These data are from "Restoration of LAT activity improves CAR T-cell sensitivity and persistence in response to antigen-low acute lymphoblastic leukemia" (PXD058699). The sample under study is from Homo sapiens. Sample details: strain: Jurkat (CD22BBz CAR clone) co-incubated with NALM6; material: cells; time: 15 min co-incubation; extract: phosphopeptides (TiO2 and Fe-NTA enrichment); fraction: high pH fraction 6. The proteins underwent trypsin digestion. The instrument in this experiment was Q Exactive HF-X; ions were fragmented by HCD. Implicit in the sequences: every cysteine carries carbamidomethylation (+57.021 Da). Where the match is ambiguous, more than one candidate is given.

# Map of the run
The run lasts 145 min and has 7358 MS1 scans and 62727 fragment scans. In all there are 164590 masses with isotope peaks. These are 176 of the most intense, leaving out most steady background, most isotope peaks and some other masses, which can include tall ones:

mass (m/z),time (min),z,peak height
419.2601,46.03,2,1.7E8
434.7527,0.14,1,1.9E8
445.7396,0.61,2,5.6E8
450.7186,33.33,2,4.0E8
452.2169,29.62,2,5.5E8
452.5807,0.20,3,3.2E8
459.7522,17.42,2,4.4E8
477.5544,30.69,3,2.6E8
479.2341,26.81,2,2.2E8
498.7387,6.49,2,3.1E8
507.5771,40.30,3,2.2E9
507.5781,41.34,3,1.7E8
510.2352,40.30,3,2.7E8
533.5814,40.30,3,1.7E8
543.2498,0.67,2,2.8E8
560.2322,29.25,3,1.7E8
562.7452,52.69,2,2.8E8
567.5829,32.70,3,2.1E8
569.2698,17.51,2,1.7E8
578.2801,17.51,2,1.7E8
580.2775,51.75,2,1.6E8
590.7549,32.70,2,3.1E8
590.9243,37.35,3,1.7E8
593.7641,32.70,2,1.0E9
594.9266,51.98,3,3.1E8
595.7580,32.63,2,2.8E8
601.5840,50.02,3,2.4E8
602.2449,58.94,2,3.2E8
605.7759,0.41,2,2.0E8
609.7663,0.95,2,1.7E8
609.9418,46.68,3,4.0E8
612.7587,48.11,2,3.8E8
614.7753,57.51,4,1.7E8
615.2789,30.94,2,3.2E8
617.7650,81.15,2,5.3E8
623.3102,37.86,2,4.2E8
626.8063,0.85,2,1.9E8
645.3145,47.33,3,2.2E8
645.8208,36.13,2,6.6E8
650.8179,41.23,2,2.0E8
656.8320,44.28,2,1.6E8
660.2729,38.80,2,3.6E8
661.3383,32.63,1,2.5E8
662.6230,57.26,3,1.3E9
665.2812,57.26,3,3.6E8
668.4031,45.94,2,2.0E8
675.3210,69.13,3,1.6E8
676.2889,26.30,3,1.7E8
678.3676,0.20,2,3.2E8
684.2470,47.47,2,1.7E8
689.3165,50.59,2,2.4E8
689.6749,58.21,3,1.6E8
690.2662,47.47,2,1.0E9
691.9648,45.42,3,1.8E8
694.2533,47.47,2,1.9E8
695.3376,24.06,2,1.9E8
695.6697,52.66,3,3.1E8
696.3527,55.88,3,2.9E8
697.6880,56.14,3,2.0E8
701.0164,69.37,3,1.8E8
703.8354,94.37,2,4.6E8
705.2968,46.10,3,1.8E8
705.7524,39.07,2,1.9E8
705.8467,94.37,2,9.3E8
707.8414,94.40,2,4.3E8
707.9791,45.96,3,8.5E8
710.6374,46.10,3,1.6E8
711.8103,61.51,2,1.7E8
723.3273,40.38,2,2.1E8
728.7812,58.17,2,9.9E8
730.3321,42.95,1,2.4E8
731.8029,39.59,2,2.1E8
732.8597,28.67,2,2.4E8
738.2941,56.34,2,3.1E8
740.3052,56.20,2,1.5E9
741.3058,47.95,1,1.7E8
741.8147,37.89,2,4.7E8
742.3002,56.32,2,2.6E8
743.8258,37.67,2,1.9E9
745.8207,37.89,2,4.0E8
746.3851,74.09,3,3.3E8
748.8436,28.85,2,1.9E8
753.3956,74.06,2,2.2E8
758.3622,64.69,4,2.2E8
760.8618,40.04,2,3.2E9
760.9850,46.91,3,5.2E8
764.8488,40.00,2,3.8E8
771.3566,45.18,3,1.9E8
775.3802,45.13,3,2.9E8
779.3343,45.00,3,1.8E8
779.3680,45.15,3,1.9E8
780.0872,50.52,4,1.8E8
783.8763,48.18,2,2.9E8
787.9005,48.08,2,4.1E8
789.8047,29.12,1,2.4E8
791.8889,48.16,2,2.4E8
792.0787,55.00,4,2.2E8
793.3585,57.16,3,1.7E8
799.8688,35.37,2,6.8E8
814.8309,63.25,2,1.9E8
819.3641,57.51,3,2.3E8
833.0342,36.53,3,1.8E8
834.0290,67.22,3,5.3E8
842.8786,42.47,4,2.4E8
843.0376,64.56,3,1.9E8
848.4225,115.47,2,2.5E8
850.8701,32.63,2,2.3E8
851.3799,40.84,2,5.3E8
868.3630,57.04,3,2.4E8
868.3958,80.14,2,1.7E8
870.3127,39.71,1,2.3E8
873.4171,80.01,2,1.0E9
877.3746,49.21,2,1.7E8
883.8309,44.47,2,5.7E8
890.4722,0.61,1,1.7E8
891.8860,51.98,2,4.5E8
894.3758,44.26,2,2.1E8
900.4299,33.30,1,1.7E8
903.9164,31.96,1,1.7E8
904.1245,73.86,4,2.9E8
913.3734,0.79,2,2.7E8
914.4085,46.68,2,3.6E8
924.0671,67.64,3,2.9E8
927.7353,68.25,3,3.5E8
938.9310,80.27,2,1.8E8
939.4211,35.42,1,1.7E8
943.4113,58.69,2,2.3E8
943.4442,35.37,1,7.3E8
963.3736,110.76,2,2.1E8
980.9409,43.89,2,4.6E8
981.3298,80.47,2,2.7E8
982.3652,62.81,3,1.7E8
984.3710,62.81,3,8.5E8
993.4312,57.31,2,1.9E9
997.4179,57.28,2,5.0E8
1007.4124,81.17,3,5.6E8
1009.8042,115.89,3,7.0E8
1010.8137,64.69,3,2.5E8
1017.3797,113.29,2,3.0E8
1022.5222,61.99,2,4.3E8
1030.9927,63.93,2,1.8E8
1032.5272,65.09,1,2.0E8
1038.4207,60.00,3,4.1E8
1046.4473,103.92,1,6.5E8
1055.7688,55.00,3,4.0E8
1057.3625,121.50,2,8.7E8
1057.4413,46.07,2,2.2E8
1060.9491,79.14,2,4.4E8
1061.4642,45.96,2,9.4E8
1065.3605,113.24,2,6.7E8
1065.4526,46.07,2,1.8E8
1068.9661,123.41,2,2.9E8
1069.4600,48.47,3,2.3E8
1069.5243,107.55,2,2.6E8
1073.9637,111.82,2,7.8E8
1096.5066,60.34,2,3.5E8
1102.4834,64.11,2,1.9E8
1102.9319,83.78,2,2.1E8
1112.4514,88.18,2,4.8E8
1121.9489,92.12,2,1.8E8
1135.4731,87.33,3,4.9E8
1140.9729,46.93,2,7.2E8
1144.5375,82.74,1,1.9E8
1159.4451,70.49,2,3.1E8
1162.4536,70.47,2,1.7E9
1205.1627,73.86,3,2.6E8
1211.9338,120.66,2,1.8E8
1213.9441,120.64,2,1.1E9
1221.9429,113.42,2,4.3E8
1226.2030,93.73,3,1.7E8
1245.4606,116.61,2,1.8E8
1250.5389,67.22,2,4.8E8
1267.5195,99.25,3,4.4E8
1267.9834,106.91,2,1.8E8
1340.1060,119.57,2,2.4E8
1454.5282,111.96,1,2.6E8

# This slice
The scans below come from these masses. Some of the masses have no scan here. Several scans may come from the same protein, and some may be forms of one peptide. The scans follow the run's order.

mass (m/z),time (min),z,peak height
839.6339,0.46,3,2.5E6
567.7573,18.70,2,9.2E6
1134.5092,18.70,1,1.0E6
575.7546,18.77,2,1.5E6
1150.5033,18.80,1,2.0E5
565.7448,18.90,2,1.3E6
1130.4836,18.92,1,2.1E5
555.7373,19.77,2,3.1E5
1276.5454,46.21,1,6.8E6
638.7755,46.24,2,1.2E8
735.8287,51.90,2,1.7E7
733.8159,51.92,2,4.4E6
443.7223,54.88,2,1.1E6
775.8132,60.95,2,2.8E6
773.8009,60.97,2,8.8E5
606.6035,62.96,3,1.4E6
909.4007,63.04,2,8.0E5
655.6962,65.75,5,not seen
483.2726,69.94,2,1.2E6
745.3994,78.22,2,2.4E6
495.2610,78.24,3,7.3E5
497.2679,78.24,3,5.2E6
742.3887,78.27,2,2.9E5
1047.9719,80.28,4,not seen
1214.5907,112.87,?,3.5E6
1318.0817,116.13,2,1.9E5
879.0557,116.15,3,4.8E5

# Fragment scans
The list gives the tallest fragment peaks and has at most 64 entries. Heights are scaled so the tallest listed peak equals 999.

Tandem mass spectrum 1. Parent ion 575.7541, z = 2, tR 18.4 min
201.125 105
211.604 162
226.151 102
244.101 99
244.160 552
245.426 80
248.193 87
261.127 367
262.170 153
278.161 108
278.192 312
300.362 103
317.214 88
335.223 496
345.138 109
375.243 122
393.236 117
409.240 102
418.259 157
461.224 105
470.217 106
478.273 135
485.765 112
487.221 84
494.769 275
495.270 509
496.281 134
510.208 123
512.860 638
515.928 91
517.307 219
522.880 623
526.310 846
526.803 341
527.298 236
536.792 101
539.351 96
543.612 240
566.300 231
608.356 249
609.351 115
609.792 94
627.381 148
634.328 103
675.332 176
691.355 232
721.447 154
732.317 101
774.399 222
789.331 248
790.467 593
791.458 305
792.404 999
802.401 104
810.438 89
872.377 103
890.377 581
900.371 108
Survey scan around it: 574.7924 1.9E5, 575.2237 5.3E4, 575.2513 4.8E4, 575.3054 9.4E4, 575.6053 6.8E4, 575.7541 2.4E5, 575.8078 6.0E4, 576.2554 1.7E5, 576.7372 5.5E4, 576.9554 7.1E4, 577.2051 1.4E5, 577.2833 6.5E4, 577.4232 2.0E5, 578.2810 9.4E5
Suggested sequence: LM[+15.9949]TGSET[+79.9663]PSK[+4.0251], probability 85% or LM[+15.9949]TGS[+79.9663]ETPSK[+4.0251], probability 10%
From: Zinc finger protein 318 (ZNF318, Q5VUA4)
Explained peaks (top candidate): 792.404 y8-H3PO4 | 890.377 y8 | 335.223 y3 | 261.127 b2 | 789.331 y7 | 691.355 y7-H3PO4 | 418.259 y4-H3PO4 | 510.208 y9-H2O++ | 470.217 y9-H3PO4++ | 634.328 y6-H3PO4 | 872.377 y8-H2O | 732.317 y6 | 317.214 y3-H2O

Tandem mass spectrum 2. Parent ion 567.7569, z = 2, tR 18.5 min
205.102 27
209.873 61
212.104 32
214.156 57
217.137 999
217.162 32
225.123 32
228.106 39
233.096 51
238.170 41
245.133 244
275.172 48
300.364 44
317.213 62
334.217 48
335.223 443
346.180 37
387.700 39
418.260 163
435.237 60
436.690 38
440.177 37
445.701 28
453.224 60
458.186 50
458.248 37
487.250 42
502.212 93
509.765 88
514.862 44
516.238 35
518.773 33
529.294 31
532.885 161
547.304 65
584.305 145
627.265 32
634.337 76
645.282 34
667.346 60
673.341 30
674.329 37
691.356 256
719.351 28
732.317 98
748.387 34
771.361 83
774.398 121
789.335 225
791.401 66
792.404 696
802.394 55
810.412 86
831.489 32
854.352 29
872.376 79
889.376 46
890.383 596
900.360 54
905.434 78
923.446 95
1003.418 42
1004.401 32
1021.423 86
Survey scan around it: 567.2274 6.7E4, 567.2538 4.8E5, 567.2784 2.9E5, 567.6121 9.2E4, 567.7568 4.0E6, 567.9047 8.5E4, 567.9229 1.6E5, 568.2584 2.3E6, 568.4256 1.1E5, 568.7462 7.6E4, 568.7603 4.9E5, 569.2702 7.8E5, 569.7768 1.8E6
Relative to scan 1, the neutral mass is about 15.99 Da lighter. Recurring here: scan 1's y3, y6, y7 and y8. Shifted by that mass: that scan's b2 to 245.133.
Suggested sequence: LMTGSET[+79.9663]PSK[+4.0251], probability 98%
From: Zinc finger protein 318 (ZNF318, Q5VUA4)
Explained peaks: 217.137 a2 | 792.404 y8-H3PO4 | 890.383 y8 | 335.223 y3 | 691.356 y7-H3PO4 | 245.133 b2 | 789.335 y7 | 418.260 y4-H3PO4 | 732.317 y6 | 923.446 y9-H3PO4 | 502.212 y9-H2O++ | 1021.423 y9 | 872.376 y8-H2O | 634.337 y6-H3PO4 | 547.304 y5-H3PO4 | 317.213 y3-H2O | 233.096 internal MT | 1003.418 y9-H2O | 238.170 y2 | 436.690 y8-H2O++ | 346.180 b3 | 516.238 y4 | 645.282 y5 | 518.773 p-H3PO4++ | 627.265 y5-H2O | 1004.401 y9-NH3 | 205.102 internal MT-CO

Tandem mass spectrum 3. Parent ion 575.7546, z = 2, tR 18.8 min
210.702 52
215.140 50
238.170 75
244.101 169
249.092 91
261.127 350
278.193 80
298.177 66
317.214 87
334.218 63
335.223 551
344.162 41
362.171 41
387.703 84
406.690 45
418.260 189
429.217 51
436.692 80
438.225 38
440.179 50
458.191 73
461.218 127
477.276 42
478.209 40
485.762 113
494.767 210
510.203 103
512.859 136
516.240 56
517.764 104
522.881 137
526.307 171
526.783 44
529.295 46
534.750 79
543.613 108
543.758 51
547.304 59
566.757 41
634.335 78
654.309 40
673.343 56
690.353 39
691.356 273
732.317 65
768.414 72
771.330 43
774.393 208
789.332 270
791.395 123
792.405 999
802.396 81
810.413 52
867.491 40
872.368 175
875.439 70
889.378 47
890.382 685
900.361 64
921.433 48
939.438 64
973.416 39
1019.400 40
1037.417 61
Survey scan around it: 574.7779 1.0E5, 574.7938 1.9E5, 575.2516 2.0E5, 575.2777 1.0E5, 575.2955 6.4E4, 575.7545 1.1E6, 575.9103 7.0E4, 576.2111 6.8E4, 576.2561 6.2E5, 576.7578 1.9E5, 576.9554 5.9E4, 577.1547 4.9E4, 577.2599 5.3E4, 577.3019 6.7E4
Same precursor as scan 1 and at about the same time. Shared peaks include scan 1's b2, y3, y6, y7 and y8.
Suggested sequence: LM[+15.9949]TGSET[+79.9663]PSK[+4.0251], probability 95%
From: Zinc finger protein 318 (ZNF318, Q5VUA4)
Explained peaks: 792.405 y8-H3PO4 | 890.382 y8 | 335.223 y3 | 261.127 b2 | 691.356 y7-H3PO4 | 789.332 y7 | 418.260 y4-H3PO4 | 872.368 y8-H2O | 510.203 y9-H2O++ | 249.092 internal M[+15.9949]T | 317.214 y3-H2O | 436.692 y8-H2O++ | 634.335 y6-H3PO4 | 238.170 y2 | 298.177 b3-CH4SO | 732.317 y6 | 939.438 y9-H3PO4 | 1037.417 y9 | 547.304 y5-H3PO4 | 516.240 y4 | 543.758 p-CH4SO++ | 771.330 y7-H2O | 362.171 b3 | 344.162 b3-H2O | 1019.400 y9-H2O | 973.416 y9-CH4SO

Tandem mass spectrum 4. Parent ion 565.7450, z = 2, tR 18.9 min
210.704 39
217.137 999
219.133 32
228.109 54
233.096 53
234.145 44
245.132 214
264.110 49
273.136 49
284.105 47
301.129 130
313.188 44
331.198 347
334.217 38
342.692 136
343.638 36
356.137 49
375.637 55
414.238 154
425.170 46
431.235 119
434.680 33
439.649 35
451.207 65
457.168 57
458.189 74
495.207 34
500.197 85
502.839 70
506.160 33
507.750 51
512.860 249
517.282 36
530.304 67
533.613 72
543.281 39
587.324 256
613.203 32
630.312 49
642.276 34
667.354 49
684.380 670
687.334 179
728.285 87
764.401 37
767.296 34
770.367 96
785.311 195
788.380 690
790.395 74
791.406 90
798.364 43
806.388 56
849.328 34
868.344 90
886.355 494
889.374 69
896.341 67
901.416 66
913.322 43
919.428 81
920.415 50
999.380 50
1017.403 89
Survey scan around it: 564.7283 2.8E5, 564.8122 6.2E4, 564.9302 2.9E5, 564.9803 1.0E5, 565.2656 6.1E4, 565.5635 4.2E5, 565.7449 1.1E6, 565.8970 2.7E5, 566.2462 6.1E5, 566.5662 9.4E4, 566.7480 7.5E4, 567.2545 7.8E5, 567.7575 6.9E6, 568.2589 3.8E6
Against scan 2, this peptide measures about 4.02 Da lighter. Recurring here: that scan's b2. Shifted by that mass: that scan's y2 to 234.145, y3 to 331.198, y6 to 728.285, y7 to 785.311, y8 to 886.355.
Suggested sequence: LMTGSET[+79.9663]PSK, probability 90% or LMTGS[+79.9663]ETPSK, probability 10%
From: Zinc finger protein 318 (ZNF318, Q5VUA4)
Explained peaks (top candidate): 217.137 a2 | 788.380 y8-H3PO4 | 886.355 y8 | 331.198 y3 | 245.132 b2 | 785.311 y7 | 687.334 y7-H3PO4 | 414.238 y4-H3PO4 | 868.344 y8-H2O | 1017.403 y9 | 728.285 y6 | 500.197 y9-H2O++ | 919.428 y9-H3PO4 | 233.096 internal MT | 999.380 y9-H2O | 630.312 y6-H3PO4 | 356.137 y6-NH3++ | 234.145 y2 | 313.188 y3-H2O | 543.281 y5-H3PO4 | 767.296 y7-H2O | 434.680 y8-H2O++

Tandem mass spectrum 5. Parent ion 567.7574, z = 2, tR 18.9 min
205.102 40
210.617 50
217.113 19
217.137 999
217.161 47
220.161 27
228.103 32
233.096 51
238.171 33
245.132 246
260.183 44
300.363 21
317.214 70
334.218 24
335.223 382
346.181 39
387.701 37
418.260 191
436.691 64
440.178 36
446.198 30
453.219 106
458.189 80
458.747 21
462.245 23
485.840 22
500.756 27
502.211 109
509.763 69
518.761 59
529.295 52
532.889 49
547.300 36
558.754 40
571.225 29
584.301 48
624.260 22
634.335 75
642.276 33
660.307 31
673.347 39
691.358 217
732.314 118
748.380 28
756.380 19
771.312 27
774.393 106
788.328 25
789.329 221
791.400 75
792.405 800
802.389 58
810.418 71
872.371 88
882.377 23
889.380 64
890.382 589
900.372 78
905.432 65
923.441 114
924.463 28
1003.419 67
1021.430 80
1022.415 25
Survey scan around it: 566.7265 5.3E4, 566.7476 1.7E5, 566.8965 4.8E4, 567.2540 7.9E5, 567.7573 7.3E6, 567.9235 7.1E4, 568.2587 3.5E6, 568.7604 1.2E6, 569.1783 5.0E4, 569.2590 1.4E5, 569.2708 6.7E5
Same precursor as scan 2 and at about the same time. The peaks in common include that scan's b2, b3, y2, y3, y6, y7, y8 and y9.
Suggested sequence: LMTGSET[+79.9663]PSK[+4.0251], probability 85% or LMTGS[+79.9663]ETPSK[+4.0251], probability 15%
From: Zinc finger protein 318 (ZNF318, Q5VUA4)
Explained peaks (top candidate): 217.137 a2 | 792.405 y8-H3PO4 | 890.382 y8 | 335.223 y3 | 245.132 b2 | 789.329 y7 | 691.358 y7-H3PO4 | 418.260 y4-H3PO4 | 732.314 y6 | 923.441 y9-H3PO4 | 502.211 y9-H2O++ | 872.371 y8-H2O | 1021.430 y9 | 634.335 y6-H3PO4 | 317.214 y3-H2O | 1003.419 y9-H2O | 436.691 y8-H2O++ | 233.096 internal MT | 205.102 internal MT-CO | 558.754 p-H2O++ | 346.181 b3 | 547.300 y5-H3PO4 | 238.171 y2 | 220.161 y2-H2O

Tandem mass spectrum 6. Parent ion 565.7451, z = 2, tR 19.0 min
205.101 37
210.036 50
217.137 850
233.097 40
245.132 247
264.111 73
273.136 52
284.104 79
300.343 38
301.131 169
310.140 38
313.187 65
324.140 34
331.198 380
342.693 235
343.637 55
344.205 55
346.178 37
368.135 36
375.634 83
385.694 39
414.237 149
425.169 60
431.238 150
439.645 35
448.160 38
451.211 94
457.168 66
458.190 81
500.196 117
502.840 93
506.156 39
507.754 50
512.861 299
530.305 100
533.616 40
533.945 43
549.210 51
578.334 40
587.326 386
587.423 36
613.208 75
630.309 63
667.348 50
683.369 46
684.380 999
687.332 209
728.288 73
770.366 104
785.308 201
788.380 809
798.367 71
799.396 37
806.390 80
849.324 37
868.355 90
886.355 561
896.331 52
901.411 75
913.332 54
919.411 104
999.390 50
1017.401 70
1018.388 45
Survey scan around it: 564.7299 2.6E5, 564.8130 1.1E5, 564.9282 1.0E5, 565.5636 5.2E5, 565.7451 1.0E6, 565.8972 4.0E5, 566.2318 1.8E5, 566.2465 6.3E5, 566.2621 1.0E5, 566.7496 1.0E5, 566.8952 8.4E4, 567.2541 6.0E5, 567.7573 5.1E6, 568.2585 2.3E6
The same precursor as scan 4 and at about the same time. Recurring here: that scan's b2, y3, y6, y7, y8 and y9.
Suggested sequence: LMTGSET[+79.9663]PSK, probability 85% or LMTGS[+79.9663]ETPSK, probability 15%
From: Zinc finger protein 318 (ZNF318, Q5VUA4)
Explained peaks (top candidate): 217.137 a2 | 788.380 y8-H3PO4 | 886.355 y8 | 331.198 y3 | 245.132 b2 | 687.332 y7-H3PO4 | 785.308 y7 | 414.237 y4-H3PO4 | 500.196 y9-H2O++ | 919.411 y9-H3PO4 | 728.288 y6 | 1017.401 y9 | 313.187 y3-H2O | 630.309 y6-H3PO4 | 999.390 y9-H2O | 233.097 internal MT | 346.178 b3 | 205.101 internal MT-CO

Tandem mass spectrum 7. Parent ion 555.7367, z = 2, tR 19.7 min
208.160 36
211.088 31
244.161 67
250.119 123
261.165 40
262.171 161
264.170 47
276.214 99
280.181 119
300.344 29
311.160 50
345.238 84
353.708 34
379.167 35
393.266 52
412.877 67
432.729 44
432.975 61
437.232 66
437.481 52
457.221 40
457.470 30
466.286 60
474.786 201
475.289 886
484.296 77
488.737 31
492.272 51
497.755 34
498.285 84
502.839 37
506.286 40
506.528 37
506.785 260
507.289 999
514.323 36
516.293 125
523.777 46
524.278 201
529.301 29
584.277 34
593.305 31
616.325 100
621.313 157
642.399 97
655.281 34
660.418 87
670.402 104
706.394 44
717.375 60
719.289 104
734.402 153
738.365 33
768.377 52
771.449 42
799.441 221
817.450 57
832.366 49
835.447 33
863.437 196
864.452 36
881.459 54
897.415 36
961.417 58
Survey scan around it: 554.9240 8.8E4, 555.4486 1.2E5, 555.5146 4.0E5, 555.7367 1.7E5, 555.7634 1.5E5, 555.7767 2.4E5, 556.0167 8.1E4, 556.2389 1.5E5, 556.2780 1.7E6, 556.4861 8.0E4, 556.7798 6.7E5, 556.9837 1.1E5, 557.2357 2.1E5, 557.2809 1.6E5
Suggested sequence: ES[+79.9663]PTSSSFGK[+4.0251], probability 50%
From: Zinc finger protein 318 (ZNF318, Q5VUA4), if the peptide is right
Explained peaks: 616.325 y6 | 717.375 y7 | 208.160 y2 | 529.301 y5

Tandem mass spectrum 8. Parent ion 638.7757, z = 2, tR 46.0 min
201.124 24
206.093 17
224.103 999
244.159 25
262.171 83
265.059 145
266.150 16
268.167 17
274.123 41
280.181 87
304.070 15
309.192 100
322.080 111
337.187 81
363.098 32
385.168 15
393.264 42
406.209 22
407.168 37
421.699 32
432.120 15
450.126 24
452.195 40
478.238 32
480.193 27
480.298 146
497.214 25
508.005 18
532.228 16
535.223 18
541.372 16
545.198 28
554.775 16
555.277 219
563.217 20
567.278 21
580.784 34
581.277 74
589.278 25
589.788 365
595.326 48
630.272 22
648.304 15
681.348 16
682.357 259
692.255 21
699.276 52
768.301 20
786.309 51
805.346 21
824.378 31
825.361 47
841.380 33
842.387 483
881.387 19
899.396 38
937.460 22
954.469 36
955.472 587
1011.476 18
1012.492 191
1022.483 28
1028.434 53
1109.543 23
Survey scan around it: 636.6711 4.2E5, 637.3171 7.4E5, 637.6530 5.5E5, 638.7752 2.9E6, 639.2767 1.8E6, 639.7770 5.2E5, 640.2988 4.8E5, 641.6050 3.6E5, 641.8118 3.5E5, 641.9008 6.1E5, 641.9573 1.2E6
Suggested sequence: S[+79.9663]PGLCSDSLEK[+4.0251], probability 99%
From: Zinc finger protein 318 (ZNF318, Q5VUA4)
Explained peaks: 224.103 b3-H3PO4 | 955.472 y8 | 842.387 y7 | 589.788 p-H3PO4++ | 682.357 y6 | 555.277 y10++ | 1012.492 y9 | 480.298 y4 | 265.059 b2 | 322.080 b3 | 280.181 y2 | 262.171 y2-H2O | 337.187 b4-H3PO4 | 1028.434 b10-H3PO4 | 699.276 b7-H3PO4 | 786.309 b8-H3PO4 | 595.326 y5 | 825.361 y7-NH3 | 393.264 y3 | 274.123 internal LC | 899.396 b9-H3PO4 | 421.699 y7++ | 363.098 internal CSD | 478.238 y8++ | 824.378 y7-H2O | 497.214 b5-H3PO4 | 201.124 internal SL | 1109.543 y10 | 937.460 y8-H2O | 268.167 internal PGL | 304.070 b3-H2O

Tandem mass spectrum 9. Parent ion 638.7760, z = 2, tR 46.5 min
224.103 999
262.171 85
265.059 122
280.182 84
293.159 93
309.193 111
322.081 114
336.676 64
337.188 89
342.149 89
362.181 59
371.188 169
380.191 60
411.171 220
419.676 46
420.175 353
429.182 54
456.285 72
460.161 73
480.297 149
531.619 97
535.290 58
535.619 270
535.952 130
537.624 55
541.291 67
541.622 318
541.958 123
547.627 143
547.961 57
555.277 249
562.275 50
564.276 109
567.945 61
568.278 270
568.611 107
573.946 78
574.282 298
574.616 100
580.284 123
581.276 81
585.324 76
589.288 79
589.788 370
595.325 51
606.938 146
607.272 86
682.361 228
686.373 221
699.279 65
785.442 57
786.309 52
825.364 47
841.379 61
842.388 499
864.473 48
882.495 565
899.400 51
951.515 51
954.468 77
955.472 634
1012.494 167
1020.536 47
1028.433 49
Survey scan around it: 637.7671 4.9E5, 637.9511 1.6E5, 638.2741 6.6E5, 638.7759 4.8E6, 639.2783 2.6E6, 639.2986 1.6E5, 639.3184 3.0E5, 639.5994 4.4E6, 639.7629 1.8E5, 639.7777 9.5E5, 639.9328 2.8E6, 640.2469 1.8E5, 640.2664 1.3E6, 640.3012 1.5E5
Same precursor as scan 8 and at about the same time. Shared peaks include scan 8's y2, y4, y5, y6, y7, y8, y9 and y10++.
Suggested sequence: S[+79.9663]PGLCSDSLEK[+4.0251], probability 99%
From: Zinc finger protein 318 (ZNF318, Q5VUA4)
Explained peaks: 224.103 b3-H3PO4 | 955.472 y8 | 842.388 y7 | 589.788 p-H3PO4++ | 555.277 y10++ | 682.361 y6 | 1012.494 y9 | 480.297 y4 | 265.059 b2 | 322.081 b3 | 337.188 b4-H3PO4 | 262.171 y2-H2O | 280.182 y2 | 699.279 b7-H3PO4 | 786.309 b8-H3PO4 | 595.325 y5 | 899.400 b9-H3PO4 | 1028.433 b10-H3PO4 | 825.364 y7-NH3

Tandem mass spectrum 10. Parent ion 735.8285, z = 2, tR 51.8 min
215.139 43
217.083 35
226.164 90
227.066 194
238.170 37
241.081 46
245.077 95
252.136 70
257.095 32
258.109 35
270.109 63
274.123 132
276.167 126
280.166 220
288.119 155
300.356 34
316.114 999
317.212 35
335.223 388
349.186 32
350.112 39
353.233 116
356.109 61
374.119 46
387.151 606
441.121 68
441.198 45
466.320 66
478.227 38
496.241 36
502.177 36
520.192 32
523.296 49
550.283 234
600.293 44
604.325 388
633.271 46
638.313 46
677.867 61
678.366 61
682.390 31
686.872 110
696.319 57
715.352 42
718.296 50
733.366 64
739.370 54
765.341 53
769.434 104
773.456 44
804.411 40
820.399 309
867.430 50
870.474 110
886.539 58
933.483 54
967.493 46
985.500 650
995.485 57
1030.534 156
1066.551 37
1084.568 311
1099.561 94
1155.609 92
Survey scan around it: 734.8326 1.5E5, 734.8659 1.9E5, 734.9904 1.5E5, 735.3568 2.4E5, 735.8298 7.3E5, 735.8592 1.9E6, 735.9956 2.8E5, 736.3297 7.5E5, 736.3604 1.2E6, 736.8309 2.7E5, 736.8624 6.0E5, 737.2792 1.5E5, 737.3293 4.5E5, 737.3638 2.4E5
Suggested sequence: LCS[+79.9663]PLSEPGDPSK[+4.0251], probability 99%
From: Zinc finger protein 318 (ZNF318, Q5VUA4)
Explained peaks: 604.325 y6 | 335.223 y3 | 820.399 y8 | 550.283 y11-H3PO4++ | 1030.534 y10 | 274.123 b2 | 1099.561 y11-H3PO4 | 441.121 b3 | 733.366 y7 | 270.109 internal PGD | 933.483 y9 | 715.352 y7-H2O | 238.170 y2 | 317.212 y3-H2O

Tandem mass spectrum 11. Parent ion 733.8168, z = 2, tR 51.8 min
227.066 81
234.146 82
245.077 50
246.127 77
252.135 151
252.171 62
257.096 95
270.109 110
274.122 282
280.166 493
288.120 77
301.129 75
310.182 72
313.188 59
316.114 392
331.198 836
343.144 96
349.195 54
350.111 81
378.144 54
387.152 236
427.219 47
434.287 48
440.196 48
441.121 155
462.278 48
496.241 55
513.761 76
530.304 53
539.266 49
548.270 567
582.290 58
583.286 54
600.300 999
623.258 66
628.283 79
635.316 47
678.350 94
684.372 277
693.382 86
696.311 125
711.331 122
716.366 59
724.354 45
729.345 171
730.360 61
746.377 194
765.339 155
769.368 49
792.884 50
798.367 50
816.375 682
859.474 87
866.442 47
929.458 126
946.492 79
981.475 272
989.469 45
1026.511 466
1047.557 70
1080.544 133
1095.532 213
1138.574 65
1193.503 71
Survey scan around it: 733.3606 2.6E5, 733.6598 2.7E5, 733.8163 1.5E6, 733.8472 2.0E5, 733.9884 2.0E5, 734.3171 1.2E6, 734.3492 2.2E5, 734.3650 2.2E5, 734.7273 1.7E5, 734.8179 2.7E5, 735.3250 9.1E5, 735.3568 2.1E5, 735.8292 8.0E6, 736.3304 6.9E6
Against scan 10, this peptide measures about 4.02 Da lighter. Recurring here: that scan's b2 and b3. Moved by the same mass: that scan's y2 to 234.146, y3 to 331.198, y6 to 600.300, y7 to 729.345, y8 to 816.375.
Suggested sequence: LCS[+79.9663]PLSEPGDPSK, probability 99%
From: Zinc finger protein 318 (ZNF318, Q5VUA4)
Explained peaks: 600.300 y6 | 331.198 y3 | 816.375 y8 | 548.270 y11-H3PO4++ | 1026.511 y10 | 274.122 b2 | 1095.532 y11-H3PO4 | 729.345 y7 | 441.121 b3 | 929.458 y9 | 711.331 y7-H2O | 270.109 internal PGD | 343.144 b3-H3PO4 | 234.146 y2 | 628.283 y12-H3PO4++ | 246.127 a2 | 513.761 y10++ | 1193.503 y11 | 313.188 y3-H2O | 582.290 y6-H2O | 378.144 internal S[+79.9663]PL | 798.367 y8-H2O | 440.196 b4-H3PO4 | 427.219 internal PLSE

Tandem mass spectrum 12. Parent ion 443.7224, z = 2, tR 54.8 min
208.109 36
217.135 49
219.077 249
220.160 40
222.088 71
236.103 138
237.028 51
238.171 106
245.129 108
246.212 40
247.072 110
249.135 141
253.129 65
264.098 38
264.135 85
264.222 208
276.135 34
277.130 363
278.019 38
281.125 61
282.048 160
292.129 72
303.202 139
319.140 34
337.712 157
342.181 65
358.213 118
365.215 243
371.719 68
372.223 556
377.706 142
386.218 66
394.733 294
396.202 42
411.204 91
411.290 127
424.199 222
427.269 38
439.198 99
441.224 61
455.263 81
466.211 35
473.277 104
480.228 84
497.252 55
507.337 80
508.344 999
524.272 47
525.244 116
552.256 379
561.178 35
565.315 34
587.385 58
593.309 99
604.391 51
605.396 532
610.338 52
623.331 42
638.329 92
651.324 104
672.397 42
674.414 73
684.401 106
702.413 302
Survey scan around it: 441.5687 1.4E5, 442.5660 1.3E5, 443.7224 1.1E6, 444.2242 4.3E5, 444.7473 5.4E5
Suggested sequence: NS[+79.9663]PPFLK[+4.0251], probability 99%
From: Zinc finger protein 318 (ZNF318, Q5VUA4)
Explained peaks: 508.344 y4 | 605.396 y5 | 394.733 p-H3PO4++ | 264.222 y2 | 282.048 b2 | 337.712 y6-H3PO4++ | 303.202 y5++ | 411.290 y3 | 358.213 internal PFL | 525.244 b5-H3PO4 | 638.329 b6-H3PO4 | 455.263 internal PPFL | 674.414 y6-H3PO4 | 342.181 internal PPF | 281.125 b3-H3PO4 | 246.212 y2-H2O

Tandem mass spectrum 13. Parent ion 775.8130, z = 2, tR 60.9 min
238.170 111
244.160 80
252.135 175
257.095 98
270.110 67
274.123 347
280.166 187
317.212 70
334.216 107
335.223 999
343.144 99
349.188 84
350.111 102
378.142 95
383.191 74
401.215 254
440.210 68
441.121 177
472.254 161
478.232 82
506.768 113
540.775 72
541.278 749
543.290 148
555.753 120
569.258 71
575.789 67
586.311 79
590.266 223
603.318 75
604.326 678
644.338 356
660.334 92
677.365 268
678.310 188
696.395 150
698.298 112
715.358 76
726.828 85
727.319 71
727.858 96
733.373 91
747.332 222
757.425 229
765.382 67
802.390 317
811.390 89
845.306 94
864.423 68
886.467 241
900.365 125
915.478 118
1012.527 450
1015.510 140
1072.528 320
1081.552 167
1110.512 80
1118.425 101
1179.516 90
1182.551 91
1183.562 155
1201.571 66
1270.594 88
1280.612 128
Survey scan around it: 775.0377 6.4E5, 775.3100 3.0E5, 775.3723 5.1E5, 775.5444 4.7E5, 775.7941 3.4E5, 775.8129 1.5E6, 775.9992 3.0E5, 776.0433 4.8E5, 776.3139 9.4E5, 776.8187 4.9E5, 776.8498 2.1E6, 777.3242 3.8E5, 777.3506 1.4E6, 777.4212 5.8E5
Against scan 10, the neutral mass is about 79.97 Da heavier. Recurring here: that scan's b2, b3, y2, y3, y6 and y7. Moved by the same mass: that scan's y8 to 900.365, y10 to 1110.512.
Suggested sequence: LCS[+79.9663]PLS[+79.9663]EPGDPSK[+4.0251], probability 99%
From: Zinc finger protein 318 (ZNF318, Q5VUA4)
Explained peaks: 335.223 y3 | 604.326 y6 | 1012.527 y10-H3PO4 | 274.123 b2 | 802.390 y8-H3PO4 | 590.266 y11-H3PO4++ | 441.121 b3 | 900.365 y8 | 555.753 y10++ | 915.478 y9-H3PO4 | 506.768 y10-H3PO4++ | 238.170 y2 | 1118.425 b10-H3PO4 | 343.144 b3-H3PO4 | 378.142 internal S[+79.9663]PL | 733.373 y7 | 1179.516 y11-H3PO4 | 726.828 p-H3PO4++ | 1110.512 y10 | 586.311 y6-H2O | 715.358 y7-H2O | 317.212 y3-H2O | 270.110 internal PGD

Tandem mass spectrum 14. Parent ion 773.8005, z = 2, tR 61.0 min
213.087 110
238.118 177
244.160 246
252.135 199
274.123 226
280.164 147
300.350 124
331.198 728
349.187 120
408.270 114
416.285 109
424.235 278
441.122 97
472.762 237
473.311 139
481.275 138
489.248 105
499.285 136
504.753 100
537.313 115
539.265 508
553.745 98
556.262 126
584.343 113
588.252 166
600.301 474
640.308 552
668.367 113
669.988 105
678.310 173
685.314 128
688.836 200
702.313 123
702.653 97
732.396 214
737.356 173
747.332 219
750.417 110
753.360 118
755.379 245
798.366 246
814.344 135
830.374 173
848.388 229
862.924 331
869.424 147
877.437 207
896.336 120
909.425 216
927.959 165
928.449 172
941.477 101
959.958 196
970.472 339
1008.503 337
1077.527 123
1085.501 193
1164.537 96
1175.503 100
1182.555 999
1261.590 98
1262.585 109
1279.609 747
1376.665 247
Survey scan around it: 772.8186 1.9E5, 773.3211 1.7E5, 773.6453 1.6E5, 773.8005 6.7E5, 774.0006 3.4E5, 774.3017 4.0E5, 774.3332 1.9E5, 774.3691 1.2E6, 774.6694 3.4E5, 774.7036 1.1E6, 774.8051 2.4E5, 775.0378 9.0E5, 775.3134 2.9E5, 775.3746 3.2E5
Compared with scan 11, the neutral mass is about 79.97 Da heavier. The peaks in common include that scan's b2, b3, y3 and y6. Moved by the same mass, divided by the ion's charge: that scan's y8 to 896.336, y10++ to 553.745.
Suggested sequence: LCS[+79.9663]PLS[+79.9663]EPGDPSK, probability 90%
From: Zinc finger protein 318 (ZNF318, Q5VUA4)
Explained peaks: 331.198 y3 | 600.301 y6 | 1008.503 y10-H3PO4 | 798.366 y8-H3PO4 | 274.123 b2 | 588.252 y11-H3PO4++ | 896.336 y8 | 504.753 y10-H3PO4++ | 1175.503 y11-H3PO4 | 553.745 y10++ | 441.122 b3

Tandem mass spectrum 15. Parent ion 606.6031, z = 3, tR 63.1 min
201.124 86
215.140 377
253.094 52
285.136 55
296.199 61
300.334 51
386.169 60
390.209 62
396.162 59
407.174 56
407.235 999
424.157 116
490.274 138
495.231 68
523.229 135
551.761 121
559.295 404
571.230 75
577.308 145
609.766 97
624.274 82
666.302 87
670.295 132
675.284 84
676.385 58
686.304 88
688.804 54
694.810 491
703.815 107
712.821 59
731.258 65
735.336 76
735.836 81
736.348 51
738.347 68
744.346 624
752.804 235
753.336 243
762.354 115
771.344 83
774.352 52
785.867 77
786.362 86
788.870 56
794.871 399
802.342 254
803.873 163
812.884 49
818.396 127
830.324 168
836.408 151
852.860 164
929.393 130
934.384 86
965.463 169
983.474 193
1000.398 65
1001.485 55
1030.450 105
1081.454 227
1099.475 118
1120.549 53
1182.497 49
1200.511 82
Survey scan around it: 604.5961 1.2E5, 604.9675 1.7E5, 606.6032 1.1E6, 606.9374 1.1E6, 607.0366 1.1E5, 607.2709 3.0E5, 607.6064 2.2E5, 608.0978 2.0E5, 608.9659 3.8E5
Suggested sequence: ITVGNDHFCVST[+79.9663]PER[+6.0201], probability 90% or ITVGNDHFCVS[+79.9663]TPER[+6.0201], probability 10%
From: Zinc finger protein 318 (ZNF318, Q5VUA4)
Explained peaks (top candidate): 407.235 y3 | 215.140 b2 | 802.342 y13++ | 752.804 y12++ | 1081.454 y8 | 983.474 y8-H3PO4 | 852.860 y14++ | 803.873 y14-H3PO4++ | 836.408 y7-H3PO4 | 577.308 y5-H3PO4 | 490.274 y4-H3PO4 | 424.157 internal GNDH | 703.815 y12-H3PO4++ | 609.766 y9++ | 201.124 internal TV | 934.384 y7 | 675.284 y5 | 1200.511 y9-H2O | 571.230 y4-NH3 | 390.209 y3-NH3 | 296.199 b3-H2O | 386.169 internal VGND | 407.174 internal FCV | 285.136 internal HF | 774.352 y6 | 253.094 internal DH

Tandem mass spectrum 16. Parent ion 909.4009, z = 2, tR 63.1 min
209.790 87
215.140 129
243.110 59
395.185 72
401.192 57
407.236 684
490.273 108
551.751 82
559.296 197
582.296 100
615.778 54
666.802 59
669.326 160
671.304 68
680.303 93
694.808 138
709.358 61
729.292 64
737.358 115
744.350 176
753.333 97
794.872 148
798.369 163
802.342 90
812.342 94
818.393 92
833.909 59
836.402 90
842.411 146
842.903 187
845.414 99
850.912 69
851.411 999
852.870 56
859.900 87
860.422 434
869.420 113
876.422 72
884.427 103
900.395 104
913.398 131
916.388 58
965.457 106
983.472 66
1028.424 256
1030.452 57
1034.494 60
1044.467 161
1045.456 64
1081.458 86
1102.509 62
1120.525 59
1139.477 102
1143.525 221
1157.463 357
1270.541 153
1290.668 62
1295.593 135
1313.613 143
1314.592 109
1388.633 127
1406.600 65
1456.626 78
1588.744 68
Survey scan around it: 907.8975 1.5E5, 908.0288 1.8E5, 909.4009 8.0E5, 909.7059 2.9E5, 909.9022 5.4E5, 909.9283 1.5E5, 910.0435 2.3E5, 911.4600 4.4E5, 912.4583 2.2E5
The same neutral mass as scan 15, at another charge and at about the same time. Recurring here: scan 15's b2, y3, y8, y13++ and y14++.
Suggested sequence: ITVGNDHFCVST[+79.9663]PER[+6.0201], probability 95%
From: Zinc finger protein 318 (ZNF318, Q5VUA4)
Explained peaks: 407.236 y3 | 860.422 p-H3PO4++ | 1143.525 b10 | 1044.467 b9 | 1313.613 b12-H3PO4 | 215.140 b2 | 737.358 b7 | 490.273 y4-H3PO4 | 900.395 p-H2O++ | 884.427 b8 | 582.296 b6-H2O | 802.342 y13++ | 836.402 y7-H3PO4 | 1081.458 y8 | 983.472 y8-H3PO4 | 1406.600 y12-H3PO4 | 1120.525 y9-H3PO4 | 852.870 y14++ | 615.778 b11++

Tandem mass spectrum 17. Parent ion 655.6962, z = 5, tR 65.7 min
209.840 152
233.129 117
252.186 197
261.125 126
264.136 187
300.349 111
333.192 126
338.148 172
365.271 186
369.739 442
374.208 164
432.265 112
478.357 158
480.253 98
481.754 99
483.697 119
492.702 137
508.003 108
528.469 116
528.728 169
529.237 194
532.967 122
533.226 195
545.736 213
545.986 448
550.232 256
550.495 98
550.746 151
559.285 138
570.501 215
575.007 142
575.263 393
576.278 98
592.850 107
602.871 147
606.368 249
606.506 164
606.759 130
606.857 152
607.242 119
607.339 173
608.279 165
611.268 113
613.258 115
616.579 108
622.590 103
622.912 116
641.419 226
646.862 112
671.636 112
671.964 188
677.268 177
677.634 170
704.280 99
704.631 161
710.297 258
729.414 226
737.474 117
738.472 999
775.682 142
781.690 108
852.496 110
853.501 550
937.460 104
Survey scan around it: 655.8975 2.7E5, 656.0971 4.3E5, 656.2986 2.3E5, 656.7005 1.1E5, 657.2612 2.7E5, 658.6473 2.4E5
Suggested sequence: EAHHSNTHS[+79.9663]PEVSHPHPPS[+79.9663]PVDPYLLTK[+4.0251], probability 45% or EAHHS[+79.9663]NTHSPEVSHPHPPS[+79.9663]PVDPYLLTK[+4.0251], probability 10% or EAHHSNTHS[+79.9663]PEVS[+79.9663]HPHPPSPVDPYLLTK[+4.0251], probability 10% or EAHHS[+79.9663]NTHS[+79.9663]PEVSHPHPPSPVDPYLLTK[+4.0251], probability 10%
From: Zinc finger protein 318 (ZNF318, Q5VUA4), if the peptide is right
Explained peaks (top candidate): 738.472 y6 | 853.501 y7 | 369.739 y6++ | 641.419 y5 | 252.186 y2 | 365.271 y3 | 338.148 b3 | 374.208 internal PYL | 478.357 y4

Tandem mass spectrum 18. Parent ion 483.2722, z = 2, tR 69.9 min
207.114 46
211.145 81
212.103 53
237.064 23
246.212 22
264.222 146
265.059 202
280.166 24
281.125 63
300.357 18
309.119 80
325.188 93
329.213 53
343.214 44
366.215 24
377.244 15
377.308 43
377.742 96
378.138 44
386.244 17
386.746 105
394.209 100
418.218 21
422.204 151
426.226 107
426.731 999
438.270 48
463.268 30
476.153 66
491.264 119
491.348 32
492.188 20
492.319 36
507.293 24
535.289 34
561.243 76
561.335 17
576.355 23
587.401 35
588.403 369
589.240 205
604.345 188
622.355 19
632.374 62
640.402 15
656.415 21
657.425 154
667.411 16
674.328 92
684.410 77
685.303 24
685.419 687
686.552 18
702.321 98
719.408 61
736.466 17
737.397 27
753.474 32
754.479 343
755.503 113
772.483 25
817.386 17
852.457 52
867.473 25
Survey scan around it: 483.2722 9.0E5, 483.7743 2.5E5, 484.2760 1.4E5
Suggested sequence: IPS[+79.9663]PNILK[+4.0251], probability 99%
From: Zinc finger protein 318 (ZNF318, Q5VUA4)
Explained peaks: 426.731 y7++ | 588.403 y5 | 754.479 y7-H3PO4 | 589.240 b5 | 265.059 internal PS[+79.9663] | 604.345 b6-H3PO4 | 657.425 y6-H3PO4 | 264.222 y2 | 491.264 b5-H3PO4 | 702.321 b6 | 377.742 y7-H3PO4++ | 325.188 internal PNI | 674.328 a6 | 211.145 b2 | 561.243 a5 | 476.153 internal PS[+79.9663]PN | 212.103 internal PN | 329.213 y6-H3PO4++ | 852.457 y7 | 438.270 internal PNIL | 378.138 b3 | 377.308 y3 | 491.348 y4 | 737.397 y6-H2O | 685.303 b6-NH3 | 280.166 b3-H3PO4 | 237.064 internal PS[+79.9663]-CO | 246.212 y2-H2O | 418.218 y7-NH3++ | 492.188 internal S[+79.9663]PNI

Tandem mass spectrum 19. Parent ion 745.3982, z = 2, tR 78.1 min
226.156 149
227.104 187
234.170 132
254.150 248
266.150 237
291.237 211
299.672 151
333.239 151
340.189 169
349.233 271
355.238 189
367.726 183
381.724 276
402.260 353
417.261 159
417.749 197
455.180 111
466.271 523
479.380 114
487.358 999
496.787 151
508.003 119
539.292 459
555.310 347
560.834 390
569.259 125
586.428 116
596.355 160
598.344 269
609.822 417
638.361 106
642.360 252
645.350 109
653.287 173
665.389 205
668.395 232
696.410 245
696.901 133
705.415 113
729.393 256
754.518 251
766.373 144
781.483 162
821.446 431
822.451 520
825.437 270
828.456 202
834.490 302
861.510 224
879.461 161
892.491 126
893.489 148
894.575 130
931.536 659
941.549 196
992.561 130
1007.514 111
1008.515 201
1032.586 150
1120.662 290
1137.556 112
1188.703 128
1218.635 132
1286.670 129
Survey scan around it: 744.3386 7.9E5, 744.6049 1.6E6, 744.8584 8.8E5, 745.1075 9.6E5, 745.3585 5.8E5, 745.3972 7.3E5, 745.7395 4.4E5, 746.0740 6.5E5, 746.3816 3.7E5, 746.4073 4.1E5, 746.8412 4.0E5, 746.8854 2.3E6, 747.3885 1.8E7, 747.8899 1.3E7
Suggested sequence: ISAPELLLHS[+79.9663]PAR[+6.0201], probability 99%
From: Zinc finger protein 318 (ZNF318, Q5VUA4)
Explained peaks: 609.822 y10++ | 560.834 y10-H3PO4++ | 555.310 y5-H3PO4 | 1120.662 y10-H3PO4 | 349.233 y3 | 254.150 b3-H2O | 696.410 p-H3PO4++ | 668.395 y6-H3PO4 | 653.287 y5 | 340.189 internal PEL | 781.483 y7-H3PO4 | 879.461 y7 | 596.355 y11-H3PO4++ | 766.373 y6 | 1218.635 y10 | 894.575 y8-H3PO4 | 645.350 y11++

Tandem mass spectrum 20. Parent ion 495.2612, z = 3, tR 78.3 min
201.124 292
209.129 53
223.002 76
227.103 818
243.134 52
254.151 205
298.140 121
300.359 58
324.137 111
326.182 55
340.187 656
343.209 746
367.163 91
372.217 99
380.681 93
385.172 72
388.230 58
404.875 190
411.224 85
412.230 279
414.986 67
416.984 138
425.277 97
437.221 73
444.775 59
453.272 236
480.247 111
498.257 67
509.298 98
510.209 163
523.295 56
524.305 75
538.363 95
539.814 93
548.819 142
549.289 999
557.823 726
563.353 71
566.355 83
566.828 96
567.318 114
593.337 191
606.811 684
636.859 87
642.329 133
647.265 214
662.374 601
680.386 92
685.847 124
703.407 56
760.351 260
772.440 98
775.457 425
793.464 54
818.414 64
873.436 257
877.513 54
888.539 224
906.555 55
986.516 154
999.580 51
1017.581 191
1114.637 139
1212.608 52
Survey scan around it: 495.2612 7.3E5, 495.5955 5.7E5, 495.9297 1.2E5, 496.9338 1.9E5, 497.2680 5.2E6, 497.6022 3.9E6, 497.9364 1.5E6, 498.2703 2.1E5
Against scan 19, this peptide measures about 6.02 Da lighter. Shifted by that mass: that scan's y3 to 343.209, y5 to 647.265, y6 to 760.351, y7 to 873.436, y10 to 1212.608.
Suggested sequence: ISAPELLLHS[+79.9663]PAR, probability 99%
From: Zinc finger protein 318 (ZNF318, Q5VUA4)
Explained peaks: 549.289 y5-H3PO4 | 227.103 internal PE | 343.209 y3 | 557.823 y10-H3PO4++ | 606.811 y10++ | 340.187 internal PEL | 662.374 y6-H3PO4 | 775.457 y7-H3PO4 | 201.124 b2 | 412.230 y4-H3PO4 | 760.351 y6 | 873.436 y7 | 453.272 internal PELL | 888.539 y8-H3PO4 | 647.265 y5 | 254.151 b3-H2O | 1017.581 y9-H3PO4 | 404.875 y10+++ | 510.209 y4 | 986.516 y8 | 1114.637 y10-H3PO4 | 642.329 y11++ | 685.847 y12++ | 298.140 internal APE | 324.137 y5++ | 480.247 b5-H2O | 509.298 y9-H3PO4++ | 380.681 y6++ | 636.859 y12-H3PO4++ | 411.224 internal APEL | 566.355 internal PELLL | 437.221 y7++ | 385.172 internal SAPE | 498.257 b5 | 444.775 y8-H3PO4++ | 388.230 y7-H3PO4++ | 326.182 y3-NH3 | 243.134 internal EL | 1212.608 y10

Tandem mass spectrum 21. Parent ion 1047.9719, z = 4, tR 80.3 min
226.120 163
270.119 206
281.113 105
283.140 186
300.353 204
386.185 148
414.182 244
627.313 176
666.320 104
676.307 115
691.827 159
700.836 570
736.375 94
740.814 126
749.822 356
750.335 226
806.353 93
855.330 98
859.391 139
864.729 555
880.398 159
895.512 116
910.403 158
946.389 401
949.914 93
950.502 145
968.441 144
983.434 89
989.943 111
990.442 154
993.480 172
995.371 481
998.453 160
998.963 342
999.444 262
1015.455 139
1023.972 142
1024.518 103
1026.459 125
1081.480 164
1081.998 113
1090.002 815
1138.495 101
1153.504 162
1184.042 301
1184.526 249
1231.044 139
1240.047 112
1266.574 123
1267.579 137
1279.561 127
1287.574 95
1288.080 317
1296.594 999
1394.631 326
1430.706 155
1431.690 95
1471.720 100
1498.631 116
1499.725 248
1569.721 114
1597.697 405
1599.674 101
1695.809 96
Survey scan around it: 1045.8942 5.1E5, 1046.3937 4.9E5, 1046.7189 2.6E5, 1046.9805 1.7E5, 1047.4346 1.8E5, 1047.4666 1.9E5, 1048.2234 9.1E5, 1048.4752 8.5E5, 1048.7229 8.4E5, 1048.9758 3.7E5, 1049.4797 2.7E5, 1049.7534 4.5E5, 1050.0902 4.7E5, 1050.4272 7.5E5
Suggested sequence: S[+79.9663]PPR[+6.0201]EQVIEDNM[+15.9949]VPQGMPEQETTVGAIQDHTESSVHN, probability 90%
From: Zinc finger protein 318 (ZNF318, Q5VUA4)
Explained peaks: 1296.594 y24++ | 1090.002 y20++ | 700.836 b12-H3PO4++ | 864.729 y24+++ | 1597.697 b13 | 749.822 b12++ | 1394.631 y13 | 1288.080 y24-NH3++ | 1184.042 y22++ | 1499.725 b13-H3PO4 | 414.182 internal PQGM | 270.119 y2 | 283.140 internal PQG | 627.313 b11-H3PO4++ | 993.480 b8 | 1081.480 y20-NH3++ | 226.120 internal PQ | 1153.504 y10 | 880.398 b7 | 910.403 y8 | 968.441 y18-NH3++ | 1267.579 y11 iso1 | 740.814 b12-H2O++ | 1266.574 y11 | 895.512 b8-H3PO4 | 1498.631 b12 | 676.307 b11++ | 1695.809 y16 | 1287.574 y24-H2O++

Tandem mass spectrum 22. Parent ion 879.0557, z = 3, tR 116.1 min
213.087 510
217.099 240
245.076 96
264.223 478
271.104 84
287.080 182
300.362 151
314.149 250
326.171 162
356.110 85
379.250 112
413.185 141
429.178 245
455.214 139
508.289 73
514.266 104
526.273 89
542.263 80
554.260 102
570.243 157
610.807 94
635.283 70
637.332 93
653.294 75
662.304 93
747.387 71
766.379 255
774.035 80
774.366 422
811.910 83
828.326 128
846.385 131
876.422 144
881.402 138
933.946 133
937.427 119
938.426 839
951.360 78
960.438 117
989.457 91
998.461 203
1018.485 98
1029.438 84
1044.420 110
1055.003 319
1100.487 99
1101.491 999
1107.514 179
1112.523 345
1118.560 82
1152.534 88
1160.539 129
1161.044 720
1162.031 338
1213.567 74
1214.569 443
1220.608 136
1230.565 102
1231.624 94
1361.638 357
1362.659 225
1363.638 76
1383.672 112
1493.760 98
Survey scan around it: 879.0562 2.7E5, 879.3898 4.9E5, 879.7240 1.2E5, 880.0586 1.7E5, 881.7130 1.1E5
Suggested sequence: S[+79.9663]FPDIEDEEK[+4.0251]FLYGDEEEDLK[+4.0251], probability 99%
From: Zinc finger protein 318 (ZNF318, Q5VUA4)
Explained peaks: 1101.491 y9 | 938.426 y8 | 1161.044 y19++ | 213.087 internal PD | 264.223 y2 | 1214.569 y10 | 774.366 y19+++ | 1361.638 y11 | 1112.523 y18++ | 1055.003 y17++ | 766.379 y6 | 314.149 b3-H3PO4 | 429.178 b4-H3PO4 | 217.099 b2-H3PO4 | 998.461 y16++ | 287.080 a2 | 326.171 internal PDI | 570.243 internal PDIED | 876.422 y14++ | 455.214 internal PDIE | 881.402 y7 | 933.946 y15++ | 846.385 p-H3PO4+++ | 379.250 y3 | 1044.420 b9-H3PO4 | 1493.760 y12 | 245.076 internal ED | 662.304 b11-H3PO4++ | 637.332 y5 | 989.457 y16-H2O++ | 1152.534 y19-NH3++ | 811.910 y13++ | 542.263 b5-H3PO4 | 508.289 y4 | 747.387 y12++

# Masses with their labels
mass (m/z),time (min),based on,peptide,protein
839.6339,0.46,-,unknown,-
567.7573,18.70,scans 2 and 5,LMTGSET[+79.9663]PSK[+4.0251],ZNF318
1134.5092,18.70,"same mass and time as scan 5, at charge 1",LMTGSET[+79.9663]PSK[+4.0251] (site uncertain),ZNF318
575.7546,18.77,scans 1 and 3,LM[+15.9949]TGSET[+79.9663]PSK[+4.0251],ZNF318
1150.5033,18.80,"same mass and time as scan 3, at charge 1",LM[+15.9949]TGSET[+79.9663]PSK[+4.0251],ZNF318
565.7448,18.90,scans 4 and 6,LMTGSET[+79.9663]PSK (site uncertain),ZNF318
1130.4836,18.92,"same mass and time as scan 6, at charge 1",LMTGSET[+79.9663]PSK (site uncertain),ZNF318
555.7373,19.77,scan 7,ES[+79.9663]PTSSSFGK[+4.0251] (only a guess),"ZNF318, if the peptide is right"
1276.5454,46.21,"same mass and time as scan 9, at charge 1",S[+79.9663]PGLCSDSLEK[+4.0251],ZNF318
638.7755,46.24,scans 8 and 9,S[+79.9663]PGLCSDSLEK[+4.0251],ZNF318
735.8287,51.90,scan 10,LCS[+79.9663]PLSEPGDPSK[+4.0251],ZNF318
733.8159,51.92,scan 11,LCS[+79.9663]PLSEPGDPSK,ZNF318
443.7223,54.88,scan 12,NS[+79.9663]PPFLK[+4.0251],ZNF318
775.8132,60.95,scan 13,LCS[+79.9663]PLS[+79.9663]EPGDPSK[+4.0251],ZNF318
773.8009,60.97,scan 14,LCS[+79.9663]PLS[+79.9663]EPGDPSK,ZNF318
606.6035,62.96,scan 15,ITVGNDHFCVST[+79.9663]PER[+6.0201] (site uncertain),ZNF318
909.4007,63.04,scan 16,ITVGNDHFCVST[+79.9663]PER[+6.0201],ZNF318
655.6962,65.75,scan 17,EAHHSNTHS[+79.9663]PEVSHPHPPS[+79.9663]PVDPYLLTK[+4.0251] (only a guess),"ZNF318, if the peptide is right"
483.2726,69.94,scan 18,IPS[+79.9663]PNILK[+4.0251],ZNF318
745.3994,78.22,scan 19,ISAPELLLHS[+79.9663]PAR[+6.0201],ZNF318
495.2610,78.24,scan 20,ISAPELLLHS[+79.9663]PAR,ZNF318
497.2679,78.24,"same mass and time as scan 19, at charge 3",ISAPELLLHS[+79.9663]PAR[+6.0201],ZNF318
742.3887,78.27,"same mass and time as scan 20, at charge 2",ISAPELLLHS[+79.9663]PAR,ZNF318
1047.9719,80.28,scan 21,S[+79.9663]PPR[+6.0201]EQVIEDNM[+15.9949]VPQGMPEQETTVGAIQDHTESSVHN,ZNF318
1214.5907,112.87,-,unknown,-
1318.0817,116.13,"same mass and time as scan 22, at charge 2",S[+79.9663]FPDIEDEEK[+4.0251]FLYGDEEEDLK[+4.0251],ZNF318
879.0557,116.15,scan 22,S[+79.9663]FPDIEDEEK[+4.0251]FLYGDEEEDLK[+4.0251],ZNF318

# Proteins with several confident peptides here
- Scans 1, 2, 3, 4, 5, 6, 8, 9, 10, 11, 12, 13, 14, 15, 16, 18, 19, 20, 21 and 22: 9 peptides of Zinc finger protein 318 (ZNF318, Q5VUA4). These scans cover residues 136-146, 150-164, 527-547, 708-714, 1841-1850, 1887-1899, 2099-2106, 2187-2199 and 2243-2279 of its 2279 residues. Scans 7 and 17 may belong here too.